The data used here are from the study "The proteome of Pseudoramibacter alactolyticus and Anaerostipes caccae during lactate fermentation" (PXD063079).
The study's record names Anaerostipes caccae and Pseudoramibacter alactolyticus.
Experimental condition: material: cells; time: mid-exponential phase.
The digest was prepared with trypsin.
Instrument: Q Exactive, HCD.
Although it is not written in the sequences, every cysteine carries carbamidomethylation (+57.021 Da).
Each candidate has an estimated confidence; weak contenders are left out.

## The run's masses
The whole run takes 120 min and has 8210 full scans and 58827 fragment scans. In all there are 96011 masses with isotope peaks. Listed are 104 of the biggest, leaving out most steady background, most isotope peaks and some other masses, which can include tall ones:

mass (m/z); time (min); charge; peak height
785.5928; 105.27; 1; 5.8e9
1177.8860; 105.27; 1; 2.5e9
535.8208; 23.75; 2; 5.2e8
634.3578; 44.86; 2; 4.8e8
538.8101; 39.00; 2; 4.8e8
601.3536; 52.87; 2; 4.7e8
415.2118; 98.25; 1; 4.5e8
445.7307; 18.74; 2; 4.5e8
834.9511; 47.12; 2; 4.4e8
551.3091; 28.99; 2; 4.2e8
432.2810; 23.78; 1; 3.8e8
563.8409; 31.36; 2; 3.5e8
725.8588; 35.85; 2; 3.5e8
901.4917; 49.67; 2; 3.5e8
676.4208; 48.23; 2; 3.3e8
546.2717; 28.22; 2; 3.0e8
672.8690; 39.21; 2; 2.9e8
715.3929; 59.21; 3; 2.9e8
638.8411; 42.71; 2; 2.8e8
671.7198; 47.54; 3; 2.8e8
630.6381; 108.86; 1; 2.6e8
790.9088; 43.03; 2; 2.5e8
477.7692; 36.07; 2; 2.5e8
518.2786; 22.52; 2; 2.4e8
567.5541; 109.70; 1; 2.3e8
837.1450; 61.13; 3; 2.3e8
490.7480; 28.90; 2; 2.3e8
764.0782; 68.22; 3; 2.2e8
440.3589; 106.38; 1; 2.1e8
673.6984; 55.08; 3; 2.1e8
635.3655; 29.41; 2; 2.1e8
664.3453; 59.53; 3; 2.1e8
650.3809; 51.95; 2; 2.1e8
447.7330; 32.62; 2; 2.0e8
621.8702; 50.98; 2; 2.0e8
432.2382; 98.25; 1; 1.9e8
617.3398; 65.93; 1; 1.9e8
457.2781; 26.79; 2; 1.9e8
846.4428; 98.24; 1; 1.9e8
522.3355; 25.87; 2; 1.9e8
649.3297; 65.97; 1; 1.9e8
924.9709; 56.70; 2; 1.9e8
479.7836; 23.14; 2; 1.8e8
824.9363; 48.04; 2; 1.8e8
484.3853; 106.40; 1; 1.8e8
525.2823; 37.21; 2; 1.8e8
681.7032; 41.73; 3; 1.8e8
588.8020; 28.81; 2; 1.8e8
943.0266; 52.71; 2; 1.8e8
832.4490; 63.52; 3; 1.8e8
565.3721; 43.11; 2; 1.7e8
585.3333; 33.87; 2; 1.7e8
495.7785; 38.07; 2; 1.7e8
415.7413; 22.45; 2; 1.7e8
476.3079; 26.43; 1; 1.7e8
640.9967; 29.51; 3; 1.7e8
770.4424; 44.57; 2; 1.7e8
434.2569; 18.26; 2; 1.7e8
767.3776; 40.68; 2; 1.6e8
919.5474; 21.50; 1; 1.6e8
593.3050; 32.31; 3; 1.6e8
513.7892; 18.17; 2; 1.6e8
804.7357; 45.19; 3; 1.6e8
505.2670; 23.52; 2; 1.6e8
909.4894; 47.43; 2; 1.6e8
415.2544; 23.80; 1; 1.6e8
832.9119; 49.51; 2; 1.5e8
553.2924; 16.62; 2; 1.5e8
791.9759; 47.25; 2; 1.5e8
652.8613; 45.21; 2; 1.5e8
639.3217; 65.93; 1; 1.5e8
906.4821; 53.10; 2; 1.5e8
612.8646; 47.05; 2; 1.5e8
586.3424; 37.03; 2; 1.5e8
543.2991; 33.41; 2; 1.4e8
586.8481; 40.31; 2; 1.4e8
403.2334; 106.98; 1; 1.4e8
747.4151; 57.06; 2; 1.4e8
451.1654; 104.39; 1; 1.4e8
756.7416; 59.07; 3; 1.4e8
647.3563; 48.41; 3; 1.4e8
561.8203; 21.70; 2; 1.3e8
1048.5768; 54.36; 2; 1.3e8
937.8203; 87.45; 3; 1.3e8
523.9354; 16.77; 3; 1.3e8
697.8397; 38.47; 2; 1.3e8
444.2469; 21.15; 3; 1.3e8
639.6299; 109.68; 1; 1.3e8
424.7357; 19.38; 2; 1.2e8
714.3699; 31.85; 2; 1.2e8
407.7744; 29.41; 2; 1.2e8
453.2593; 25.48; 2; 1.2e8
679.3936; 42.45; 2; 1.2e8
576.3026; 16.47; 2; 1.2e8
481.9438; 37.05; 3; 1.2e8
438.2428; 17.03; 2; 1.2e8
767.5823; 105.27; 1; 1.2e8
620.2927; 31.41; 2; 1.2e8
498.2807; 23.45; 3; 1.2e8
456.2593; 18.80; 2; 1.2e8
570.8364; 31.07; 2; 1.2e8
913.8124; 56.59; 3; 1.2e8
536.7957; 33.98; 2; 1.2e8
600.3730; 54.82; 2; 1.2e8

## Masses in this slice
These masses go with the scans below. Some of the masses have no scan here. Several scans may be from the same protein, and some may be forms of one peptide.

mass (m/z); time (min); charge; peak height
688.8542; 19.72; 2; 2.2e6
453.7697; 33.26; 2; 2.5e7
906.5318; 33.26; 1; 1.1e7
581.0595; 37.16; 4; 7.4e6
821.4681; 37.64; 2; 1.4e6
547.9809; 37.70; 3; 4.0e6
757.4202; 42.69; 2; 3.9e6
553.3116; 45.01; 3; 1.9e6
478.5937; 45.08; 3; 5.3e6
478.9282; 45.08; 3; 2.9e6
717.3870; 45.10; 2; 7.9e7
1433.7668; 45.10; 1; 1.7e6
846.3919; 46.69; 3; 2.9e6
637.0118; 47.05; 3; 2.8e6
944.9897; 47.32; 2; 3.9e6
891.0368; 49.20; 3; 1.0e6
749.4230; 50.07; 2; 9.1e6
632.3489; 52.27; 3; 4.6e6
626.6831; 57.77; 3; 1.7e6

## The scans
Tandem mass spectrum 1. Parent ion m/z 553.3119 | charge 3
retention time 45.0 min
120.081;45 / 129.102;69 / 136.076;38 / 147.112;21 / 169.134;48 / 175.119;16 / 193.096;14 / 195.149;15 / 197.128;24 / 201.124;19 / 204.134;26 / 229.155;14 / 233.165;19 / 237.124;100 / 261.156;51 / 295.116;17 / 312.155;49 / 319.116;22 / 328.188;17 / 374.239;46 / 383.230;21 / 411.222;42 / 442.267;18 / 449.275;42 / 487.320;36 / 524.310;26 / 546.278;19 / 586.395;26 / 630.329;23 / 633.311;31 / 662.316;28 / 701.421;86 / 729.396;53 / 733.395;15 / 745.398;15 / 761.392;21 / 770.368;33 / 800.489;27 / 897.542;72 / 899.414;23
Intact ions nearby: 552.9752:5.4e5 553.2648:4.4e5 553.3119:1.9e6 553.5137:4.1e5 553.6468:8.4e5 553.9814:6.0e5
Top hit: KLAEM[Dioxidation]GVPVDVIIGGK
ID confidence: 85%
Also possible: anything else 15%
Peak labels: {"129.102": "y1-H2O+", "147.112": "y1+", "204.134": "y2+", "261.156": "y3+", "312.155": "internal PVD", "328.188": "internal DVI", "374.239": "y4+", "411.222": "internal VPVD", "442.267": "b4+", "449.275": "y9++", "487.320": "y5+", "524.310": "internal PVDVI", "586.395": "y6+", "662.316": "b6+", "701.421": "y7+", "733.395": "a7+", "761.392": "b7+", "800.489": "y8+", "897.542": "y9+"}

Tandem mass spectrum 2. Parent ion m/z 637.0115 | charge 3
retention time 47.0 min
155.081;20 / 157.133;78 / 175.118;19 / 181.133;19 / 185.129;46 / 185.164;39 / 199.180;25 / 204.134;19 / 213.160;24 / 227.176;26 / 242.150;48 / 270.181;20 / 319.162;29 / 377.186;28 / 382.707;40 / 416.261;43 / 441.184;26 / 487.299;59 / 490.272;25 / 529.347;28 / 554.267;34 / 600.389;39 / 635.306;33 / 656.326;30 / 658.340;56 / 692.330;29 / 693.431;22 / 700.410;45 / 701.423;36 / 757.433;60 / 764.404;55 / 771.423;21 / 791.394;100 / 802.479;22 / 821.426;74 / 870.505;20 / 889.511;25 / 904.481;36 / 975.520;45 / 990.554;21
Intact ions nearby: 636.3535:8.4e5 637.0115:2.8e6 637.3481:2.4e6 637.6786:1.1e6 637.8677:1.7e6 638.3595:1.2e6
Top hit: GVKYDEVIAIGPLIM[Oxidation]M[Oxidation]K
ID confidence: 99%
Peak labels: {"242.150": "internal AIG", "377.186": "y3-CH4SO+", "382.707": "y6++", "441.184": "y3+", "490.272": "y4-CH4SO+", "554.267": "y4+", "692.330": "b6+", "700.410": "y6-CH4SO+", "757.433": "y7-CH4SO+", "764.404": "y6+", "791.394": "b7+", "821.426": "y7+", "904.481": "b8+", "975.520": "b9+"}

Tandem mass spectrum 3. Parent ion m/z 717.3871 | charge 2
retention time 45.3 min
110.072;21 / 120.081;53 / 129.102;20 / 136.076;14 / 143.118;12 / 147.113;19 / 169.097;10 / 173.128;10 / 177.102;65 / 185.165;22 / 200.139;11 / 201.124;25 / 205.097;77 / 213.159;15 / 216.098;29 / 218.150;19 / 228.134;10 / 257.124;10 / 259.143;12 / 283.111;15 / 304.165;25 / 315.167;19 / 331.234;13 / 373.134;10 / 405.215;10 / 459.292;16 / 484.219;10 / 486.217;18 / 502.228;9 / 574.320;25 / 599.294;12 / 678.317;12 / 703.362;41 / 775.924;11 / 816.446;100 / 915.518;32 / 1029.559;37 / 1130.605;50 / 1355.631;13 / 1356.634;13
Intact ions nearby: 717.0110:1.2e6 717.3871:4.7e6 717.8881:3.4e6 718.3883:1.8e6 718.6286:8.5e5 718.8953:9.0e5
Top hit: GFVTNVLEDQIAK
ID confidence: 99%
Peak labels: {"120.081": "F immonium", "129.102": "y1-H2O+", "147.113": "y1+", "177.102": "a2+", "185.165": "internal VL-CO", "200.139": "y2-H2O+", "201.124": "y2-NH3+", "205.097": "b2+", "213.159": "internal VL", "216.098": "internal TN", "218.150": "y2+", "304.165": "b3+", "315.167": "internal VTN", "331.234": "y3+", "373.134": "internal EDQ", "405.215": "b4+", "459.292": "y4+", "486.217": "internal LEDQ", "502.228": "b5-NH3+", "574.320": "y5+", "703.362": "y6+", "816.446": "y7+", "915.518": "y8+", "1029.559": "y9+", "1130.605": "y10+"}

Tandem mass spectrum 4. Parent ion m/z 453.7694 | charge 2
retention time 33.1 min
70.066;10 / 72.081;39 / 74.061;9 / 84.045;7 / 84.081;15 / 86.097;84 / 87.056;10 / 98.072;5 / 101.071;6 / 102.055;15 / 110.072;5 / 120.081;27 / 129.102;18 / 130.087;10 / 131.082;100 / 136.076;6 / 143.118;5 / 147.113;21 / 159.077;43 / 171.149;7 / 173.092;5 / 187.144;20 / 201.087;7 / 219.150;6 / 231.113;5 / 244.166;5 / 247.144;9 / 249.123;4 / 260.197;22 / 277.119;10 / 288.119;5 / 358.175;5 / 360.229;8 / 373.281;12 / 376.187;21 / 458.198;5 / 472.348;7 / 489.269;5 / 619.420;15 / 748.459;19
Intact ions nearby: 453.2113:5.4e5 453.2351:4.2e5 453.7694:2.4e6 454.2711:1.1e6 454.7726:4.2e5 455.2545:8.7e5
Top hit: SAEFVILK
ID confidence: 99%
Peak labels: {"72.081": "V immonium", "84.045": "E-H2O immonium", "84.081": "K-NH3 immonium", "86.097": "L/I immonium", "102.055": "E immonium", "120.081": "F immonium", "129.102": "y1-H2O+", "130.087": "y1-NH3+", "131.082": "a2+", "147.113": "y1+", "159.077": "b2+", "173.092": "internal AE-CO", "201.087": "internal AE", "219.150": "internal FV-CO", "247.144": "internal FV", "249.123": "internal EF-CO", "260.197": "y2+", "277.119": "internal EF", "288.119": "b3+", "358.175": "internal EFV-H2O", "360.229": "internal FVI", "373.281": "y3+", "376.187": "internal EFV", "472.348": "y4+", "489.269": "internal EFVI", "619.420": "y5+", "748.459": "y6+"}

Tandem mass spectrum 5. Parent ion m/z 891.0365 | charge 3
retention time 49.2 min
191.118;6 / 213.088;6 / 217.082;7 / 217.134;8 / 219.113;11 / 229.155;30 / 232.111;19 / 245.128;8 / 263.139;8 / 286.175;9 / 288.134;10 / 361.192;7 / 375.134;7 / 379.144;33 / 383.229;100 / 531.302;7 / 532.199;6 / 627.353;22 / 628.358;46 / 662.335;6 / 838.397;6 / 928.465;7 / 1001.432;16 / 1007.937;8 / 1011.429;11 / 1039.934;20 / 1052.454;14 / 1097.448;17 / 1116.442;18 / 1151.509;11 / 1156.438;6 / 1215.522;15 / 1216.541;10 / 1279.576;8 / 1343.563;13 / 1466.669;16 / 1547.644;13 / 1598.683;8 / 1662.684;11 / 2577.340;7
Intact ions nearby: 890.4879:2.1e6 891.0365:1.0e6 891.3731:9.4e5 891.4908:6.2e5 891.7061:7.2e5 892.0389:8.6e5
Top hit: FACVDGPDFDGFQVDFDECM[Oxidation]KR
ID confidence: 99%
Peak labels: {"191.118": "a2+", "219.113": "b2+", "375.134": "internal CVD", "379.144": "b3+", "1001.432": "y7+", "1007.937": "y17-CH4SO++", "1011.429": "y16++", "1039.934": "y17++", "1052.454": "y8-CH4SO+", "1097.448": "y18++", "1116.442": "y8+", "1151.509": "y9-CH4SO+", "1215.522": "y9+", "1279.576": "y10-CH4SO+", "1343.563": "y10+", "1547.644": "y12+", "1598.683": "y13-CH4SO+", "1662.684": "y13+"}

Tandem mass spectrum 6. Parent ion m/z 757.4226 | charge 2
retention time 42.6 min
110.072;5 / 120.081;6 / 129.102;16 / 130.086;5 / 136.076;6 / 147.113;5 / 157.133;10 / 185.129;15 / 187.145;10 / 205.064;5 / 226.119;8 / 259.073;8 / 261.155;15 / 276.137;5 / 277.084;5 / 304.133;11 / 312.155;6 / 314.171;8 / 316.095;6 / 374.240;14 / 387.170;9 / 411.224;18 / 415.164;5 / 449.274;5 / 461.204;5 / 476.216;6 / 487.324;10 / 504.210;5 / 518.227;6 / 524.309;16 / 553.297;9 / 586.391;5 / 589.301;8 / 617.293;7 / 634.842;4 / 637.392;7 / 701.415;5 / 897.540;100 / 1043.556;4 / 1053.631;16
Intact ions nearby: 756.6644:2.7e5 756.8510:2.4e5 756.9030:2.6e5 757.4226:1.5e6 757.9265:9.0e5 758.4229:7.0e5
Relative to scan 1, the neutral mass is about 144.08 Da lighter. Shared peaks include scan 1's y1+, y3+, y4+, y5+, y6+, y7+, y9+ and y9++. Shifted by that mass: scan 1's b6+ to 518.227 (b5+ here).
Top hit: LAEM[Oxidation]GVPVDVIIGGK
ID confidence: 99%
Peak labels: {"129.102": "y1-H2O+", "130.086": "y1-NH3+", "147.113": "y1+", "157.133": "a2+", "185.129": "b2+", "205.064": "internal M[Oxidation]G", "259.073": "internal EM[Oxidation]-H2O", "261.155": "y3+", "277.084": "internal EM[Oxidation]", "304.133": "internal M[Oxidation]GV", "312.155": "internal PVD", "314.171": "b3+", "374.240": "y4+", "411.224": "internal VPVD", "449.274": "y9++", "461.204": "b4+", "487.324": "y5+", "518.227": "b5+", "524.309": "internal PVDVI", "553.297": "b6-CH4SO+", "586.391": "y6+", "589.301": "a6+", "617.293": "b6+", "637.392": "internal PVDVII", "701.415": "y7+", "897.540": "y9+", "1053.631": "y11+"}

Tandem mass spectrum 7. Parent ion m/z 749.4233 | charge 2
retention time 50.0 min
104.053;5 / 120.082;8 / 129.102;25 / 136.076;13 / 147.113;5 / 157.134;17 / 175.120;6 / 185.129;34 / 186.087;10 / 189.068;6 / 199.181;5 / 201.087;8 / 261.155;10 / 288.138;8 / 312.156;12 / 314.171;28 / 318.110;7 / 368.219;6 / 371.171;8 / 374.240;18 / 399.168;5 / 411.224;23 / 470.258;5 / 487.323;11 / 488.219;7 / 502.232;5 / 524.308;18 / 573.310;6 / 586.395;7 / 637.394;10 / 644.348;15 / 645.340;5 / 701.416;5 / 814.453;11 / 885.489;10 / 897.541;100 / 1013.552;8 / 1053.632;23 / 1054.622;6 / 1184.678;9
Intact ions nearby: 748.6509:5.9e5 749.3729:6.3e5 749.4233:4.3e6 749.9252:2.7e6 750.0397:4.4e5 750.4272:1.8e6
Compared with scan 6, this peptide measures about 16.00 Da lighter. Shared peaks include scan 6's y1+, y3+, y4+, y5+, y6+, y7+, y9+ and y11+. Moved by the same mass: that scan's b5+ to 502.232.
Top hit: LAEMGVPVDVIIGGK
ID confidence: 99%
Peak labels: {"104.053": "M immonium", "129.102": "y1-H2O+", "147.113": "y1+", "157.134": "a2+", "185.129": "b2+", "189.068": "internal MG", "201.087": "internal AE", "261.155": "y3+", "288.138": "internal MGV", "312.156": "internal PVD", "314.171": "b3+", "318.110": "internal EMG", "374.240": "y4+", "411.224": "internal VPVD", "487.323": "y5+", "502.232": "b5+", "524.308": "internal PVDVI", "586.395": "y6+", "637.394": "internal PVDVII", "701.416": "y7+", "897.541": "y9+", "1053.632": "y11+", "1184.678": "y12+"}

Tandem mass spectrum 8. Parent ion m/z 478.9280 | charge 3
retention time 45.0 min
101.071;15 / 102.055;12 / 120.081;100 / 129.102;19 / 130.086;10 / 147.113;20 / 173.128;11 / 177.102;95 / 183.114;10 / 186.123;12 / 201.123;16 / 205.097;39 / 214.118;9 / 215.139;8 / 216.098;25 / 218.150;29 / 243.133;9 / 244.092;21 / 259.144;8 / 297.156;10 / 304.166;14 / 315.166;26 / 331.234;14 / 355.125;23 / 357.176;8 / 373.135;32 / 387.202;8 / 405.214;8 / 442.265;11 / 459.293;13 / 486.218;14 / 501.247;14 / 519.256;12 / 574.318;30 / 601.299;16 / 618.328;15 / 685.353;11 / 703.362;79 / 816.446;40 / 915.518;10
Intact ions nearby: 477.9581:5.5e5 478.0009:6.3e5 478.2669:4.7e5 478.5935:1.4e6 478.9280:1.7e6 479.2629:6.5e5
Top hit: GFVTNVLEDQIAK isolated at M+1
ID confidence: 99%
Peak labels: {"101.071": "Q immonium", "102.055": "E immonium", "120.081": "F immonium", "129.102": "y1-H2O+", "130.086": "y1-NH3+", "147.113": "y1+", "177.102": "a2+", "186.123": "internal NV-CO", "201.123": "y2-NH3+", "205.097": "b2+", "214.118": "internal NV", "215.139": "internal LE-CO", "216.098": "internal TN", "218.150": "y2+", "243.133": "internal LE", "244.092": "internal DQ", "297.156": "internal VTN-H2O", "304.166": "b3+", "315.166": "internal VTN", "331.234": "y3+", "355.125": "internal EDQ-H2O", "357.176": "internal DQI", "373.135": "internal EDQ", "387.202": "b4-H2O+", "405.214": "b4+", "442.265": "y4-NH3+", "459.293": "y4+", "486.218": "internal LEDQ", "501.247": "b5-H2O+", "519.256": "b5+", "574.318": "y5+", "601.299": "b6-NH3+", "618.328": "b6+", "685.353": "y6-H2O+", "703.362": "y6+", "816.446": "y7+", "915.518": "y8+"}

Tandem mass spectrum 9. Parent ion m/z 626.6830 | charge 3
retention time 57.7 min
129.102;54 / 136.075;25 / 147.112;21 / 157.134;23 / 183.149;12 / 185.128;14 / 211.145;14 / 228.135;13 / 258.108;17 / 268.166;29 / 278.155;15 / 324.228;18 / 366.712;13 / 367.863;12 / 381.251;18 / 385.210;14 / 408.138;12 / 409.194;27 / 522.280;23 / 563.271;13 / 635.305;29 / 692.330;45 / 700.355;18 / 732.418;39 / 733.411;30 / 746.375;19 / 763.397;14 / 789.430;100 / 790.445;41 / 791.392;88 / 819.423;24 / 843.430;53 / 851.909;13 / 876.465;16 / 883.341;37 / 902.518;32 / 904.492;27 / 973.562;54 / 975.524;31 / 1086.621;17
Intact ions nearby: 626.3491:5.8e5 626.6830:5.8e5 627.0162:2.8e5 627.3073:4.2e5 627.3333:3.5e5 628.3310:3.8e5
Top hit: GVKYDEVIAIGPLIMMK isolated at M+1
ID confidence: 99%
Peak labels: {"129.102": "a2+", "136.075": "Y immonium", "147.112": "y1+", "157.134": "internal IA-CO", "183.149": "internal PL-CO", "185.128": "internal IA", "211.145": "internal PL", "268.166": "b3-NH3+", "278.155": "y2+", "324.228": "internal PLI", "366.712": "y6++", "381.251": "internal IGPL", "409.194": "y3+", "522.280": "y4+", "692.330": "b6+", "732.418": "y6+", "763.397": "a7+", "789.430": "y7+", "791.392": "b7+", "902.518": "y8+", "904.492": "b8+", "973.562": "y9+", "975.524": "b9+", "1086.621": "y10+"}

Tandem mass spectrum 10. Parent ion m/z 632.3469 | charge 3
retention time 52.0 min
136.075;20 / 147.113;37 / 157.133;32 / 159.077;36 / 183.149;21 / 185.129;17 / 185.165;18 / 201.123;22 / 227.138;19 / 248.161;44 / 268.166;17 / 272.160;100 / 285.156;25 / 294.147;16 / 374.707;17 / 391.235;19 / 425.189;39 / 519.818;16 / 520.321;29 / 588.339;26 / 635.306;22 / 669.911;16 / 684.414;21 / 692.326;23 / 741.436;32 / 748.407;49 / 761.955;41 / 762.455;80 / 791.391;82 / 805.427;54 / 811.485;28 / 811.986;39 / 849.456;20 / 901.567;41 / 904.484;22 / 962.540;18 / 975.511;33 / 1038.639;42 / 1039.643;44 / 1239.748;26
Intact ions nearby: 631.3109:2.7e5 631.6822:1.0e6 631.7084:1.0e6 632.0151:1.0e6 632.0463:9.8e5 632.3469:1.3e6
Top hit: GVKYDEVIAIGPLIMM[Oxidation]K isolated at M+2
ID confidence: 90%
Also possible: GVKYDEVIAIGPLIM[Oxidation]MK isolated at M+2 5%
The site of the modification is ambiguous.
Peak labels (first sequence): {"136.075": "Y immonium", "147.113": "y1+", "268.166": "b3-NH3+", "294.147": "y2+", "374.707": "y6++", "391.235": "internal VKY", "425.189": "y3+", "684.414": "y6-CH4SO+", "692.326": "b6+", "741.436": "y7-CH4SO+", "748.407": "y6+", "791.391": "b7+", "805.427": "y7+", "904.484": "b8+", "975.511": "b9+", "1038.639": "y10-CH4SO+", "1039.643": "y10-CH4SO+ M+1"}

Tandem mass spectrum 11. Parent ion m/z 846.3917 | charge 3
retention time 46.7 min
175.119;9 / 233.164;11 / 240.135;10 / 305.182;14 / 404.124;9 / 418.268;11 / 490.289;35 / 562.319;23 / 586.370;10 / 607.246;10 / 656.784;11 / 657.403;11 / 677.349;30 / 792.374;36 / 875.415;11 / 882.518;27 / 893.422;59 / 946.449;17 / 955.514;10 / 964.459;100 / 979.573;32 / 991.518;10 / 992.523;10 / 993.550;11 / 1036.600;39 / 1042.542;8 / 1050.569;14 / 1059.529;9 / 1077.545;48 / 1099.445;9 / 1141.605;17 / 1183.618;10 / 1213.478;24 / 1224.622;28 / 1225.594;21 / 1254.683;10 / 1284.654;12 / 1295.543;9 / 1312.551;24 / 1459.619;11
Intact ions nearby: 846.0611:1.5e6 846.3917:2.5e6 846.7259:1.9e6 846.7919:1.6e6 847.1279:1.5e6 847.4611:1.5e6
Top hit: EKFEEFCENVFIATDDGSLGTK isolated at M+1
ID confidence: 99%
Peak labels: {"240.135": "b2-H2O+", "305.182": "y3+", "404.124": "internal CEN", "418.268": "y4+", "562.319": "y6+", "607.246": "b9++", "656.784": "b10++", "677.349": "y7+", "792.374": "y8+", "875.415": "y9-H2O+", "893.422": "y9+", "946.449": "y10-H2O+", "964.459": "y10+", "1059.529": "y11-H2O+", "1077.545": "y11+", "1099.445": "b8+", "1213.478": "b9+", "1224.622": "y12+", "1312.551": "b10+", "1459.619": "b11+"}

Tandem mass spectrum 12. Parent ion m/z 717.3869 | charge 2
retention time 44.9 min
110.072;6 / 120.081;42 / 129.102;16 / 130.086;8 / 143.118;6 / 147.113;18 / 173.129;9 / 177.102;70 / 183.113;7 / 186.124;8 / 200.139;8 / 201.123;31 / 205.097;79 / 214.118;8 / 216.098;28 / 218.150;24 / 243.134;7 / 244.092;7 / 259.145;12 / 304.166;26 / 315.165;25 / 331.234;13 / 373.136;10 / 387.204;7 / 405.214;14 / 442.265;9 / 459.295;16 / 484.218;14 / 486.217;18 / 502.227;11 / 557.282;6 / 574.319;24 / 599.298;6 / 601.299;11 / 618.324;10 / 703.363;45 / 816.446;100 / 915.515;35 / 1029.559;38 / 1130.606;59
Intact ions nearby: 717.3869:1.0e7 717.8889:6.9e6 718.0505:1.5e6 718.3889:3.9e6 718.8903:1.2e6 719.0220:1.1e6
Same precursor as scan 3 and at about the same time. The peaks in common include scan 3's y3+, y4+, y5+, y6+, y7+, y8+, y9+ and y10+.
Top hit: GFVTNVLEDQIAK
ID confidence: 99%
Peak labels: {"120.081": "F immonium", "129.102": "y1-H2O+", "130.086": "y1-NH3+", "147.113": "y1+", "177.102": "a2+", "186.124": "internal NV-CO", "200.139": "y2-H2O+", "201.123": "y2-NH3+", "205.097": "b2+", "214.118": "internal NV", "216.098": "internal TN", "218.150": "y2+", "243.134": "internal LE", "244.092": "internal DQ", "304.166": "b3+", "315.165": "internal VTN", "331.234": "y3+", "373.136": "internal EDQ", "387.204": "b4-H2O+", "405.214": "b4+", "442.265": "y4-NH3+", "459.295": "y4+", "486.217": "internal LEDQ", "502.227": "b5-NH3+", "574.319": "y5+", "601.299": "b6-NH3+", "618.324": "b6+", "703.363": "y6+", "816.446": "y7+", "915.515": "y8+", "1029.559": "y9+", "1130.606": "y10+"}

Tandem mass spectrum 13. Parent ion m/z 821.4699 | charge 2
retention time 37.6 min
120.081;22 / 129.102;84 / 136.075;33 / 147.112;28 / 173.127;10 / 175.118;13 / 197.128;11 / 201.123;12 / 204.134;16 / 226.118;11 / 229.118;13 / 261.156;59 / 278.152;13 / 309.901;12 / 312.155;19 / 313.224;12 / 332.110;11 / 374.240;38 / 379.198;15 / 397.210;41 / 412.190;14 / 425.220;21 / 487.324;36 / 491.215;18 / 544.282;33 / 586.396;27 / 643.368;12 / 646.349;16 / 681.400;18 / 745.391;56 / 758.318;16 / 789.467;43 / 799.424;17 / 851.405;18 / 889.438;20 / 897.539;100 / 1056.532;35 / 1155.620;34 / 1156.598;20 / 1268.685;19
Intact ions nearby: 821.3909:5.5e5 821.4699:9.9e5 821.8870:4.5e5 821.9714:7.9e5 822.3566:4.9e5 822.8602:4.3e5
Against scan 6, this peptide measures about 128.09 Da heavier. The peaks in common include that scan's y1+, y3+, y4+, y5+, y6+ and y9+. Shifted by that mass: that scan's b2+ to 313.224 (b3+ here), b6+ to 745.391 (b7+ here).
Top hit: KLAEM[Oxidation]GVPVDVIIGGK
ID confidence: 99%
Peak labels: {"129.102": "y1-H2O+", "147.112": "y1+", "197.128": "internal VP", "204.134": "y2+", "261.156": "y3+", "312.155": "internal PVD", "313.224": "b3+", "374.240": "y4+", "487.324": "y5+", "586.396": "y6+", "745.391": "b7+", "789.467": "p-CH4SO++", "897.539": "y9+", "1056.532": "b10+", "1155.620": "b11+", "1268.685": "b12+"}

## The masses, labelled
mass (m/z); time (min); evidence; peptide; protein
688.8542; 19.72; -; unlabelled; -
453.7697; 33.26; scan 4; SAEFVILK; Oxidoreductase NAD-binding domain protein (B0MGB6)
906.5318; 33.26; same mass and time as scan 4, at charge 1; SAEFVILK; Oxidoreductase NAD-binding domain protein (B0MGB6)
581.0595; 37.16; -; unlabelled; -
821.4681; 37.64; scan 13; KLAEM[Oxidation]GVPVDVIIGGK; Oxidoreductase NAD-binding domain protein (B0MGB6)
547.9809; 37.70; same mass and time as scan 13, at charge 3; KLAEM[Oxidation]GVPVDVIIGGK; Oxidoreductase NAD-binding domain protein (B0MGB6)
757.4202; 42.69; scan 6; LAEM[Oxidation]GVPVDVIIGGK; Oxidoreductase NAD-binding domain protein (B0MGB6)
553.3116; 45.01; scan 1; KLAEM[Dioxidation]GVPVDVIIGGK; Oxidoreductase NAD-binding domain protein (B0MGB6)
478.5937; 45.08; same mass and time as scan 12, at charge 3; GFVTNVLEDQIAK; Oxidoreductase NAD-binding domain protein (B0MGB6)
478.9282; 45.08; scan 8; GFVTNVLEDQIAK isolated at M+1; Oxidoreductase NAD-binding domain protein (B0MGB6)
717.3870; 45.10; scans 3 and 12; GFVTNVLEDQIAK; Oxidoreductase NAD-binding domain protein (B0MGB6)
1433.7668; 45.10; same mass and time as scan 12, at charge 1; GFVTNVLEDQIAK; Oxidoreductase NAD-binding domain protein (B0MGB6)
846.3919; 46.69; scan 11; EKFEEFCENVFIATDDGSLGTK isolated at M+1; Oxidoreductase NAD-binding domain protein (B0MGB6)
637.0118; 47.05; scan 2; GVKYDEVIAIGPLIM[Oxidation]M[Oxidation]K; Oxidoreductase NAD-binding domain protein (B0MGB6)
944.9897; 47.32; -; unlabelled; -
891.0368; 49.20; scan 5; FACVDGPDFDGFQVDFDECM[Oxidation]KR; Oxidoreductase NAD-binding domain protein (B0MGB6)
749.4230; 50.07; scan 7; LAEMGVPVDVIIGGK; Oxidoreductase NAD-binding domain protein (B0MGB6)
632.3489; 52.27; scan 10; GVKYDEVIAIGPLIMM[Oxidation]K isolated at M+2 (site uncertain); Oxidoreductase NAD-binding domain protein (B0MGB6)
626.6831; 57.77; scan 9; GVKYDEVIAIGPLIMMK isolated at M+1; Oxidoreductase NAD-binding domain protein (B0MGB6)

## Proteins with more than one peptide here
- Scans 1, 2, 3, 4, 5, 6, 7, 8, 9, 10, 11, 12 and 13: 7 peptides of Oxidoreductase NAD-binding domain protein (ANACAC_02626, B0MGB6, Anaerostipes caccae). These scans cover residues 103-178 and 219-240 of its 257 residues.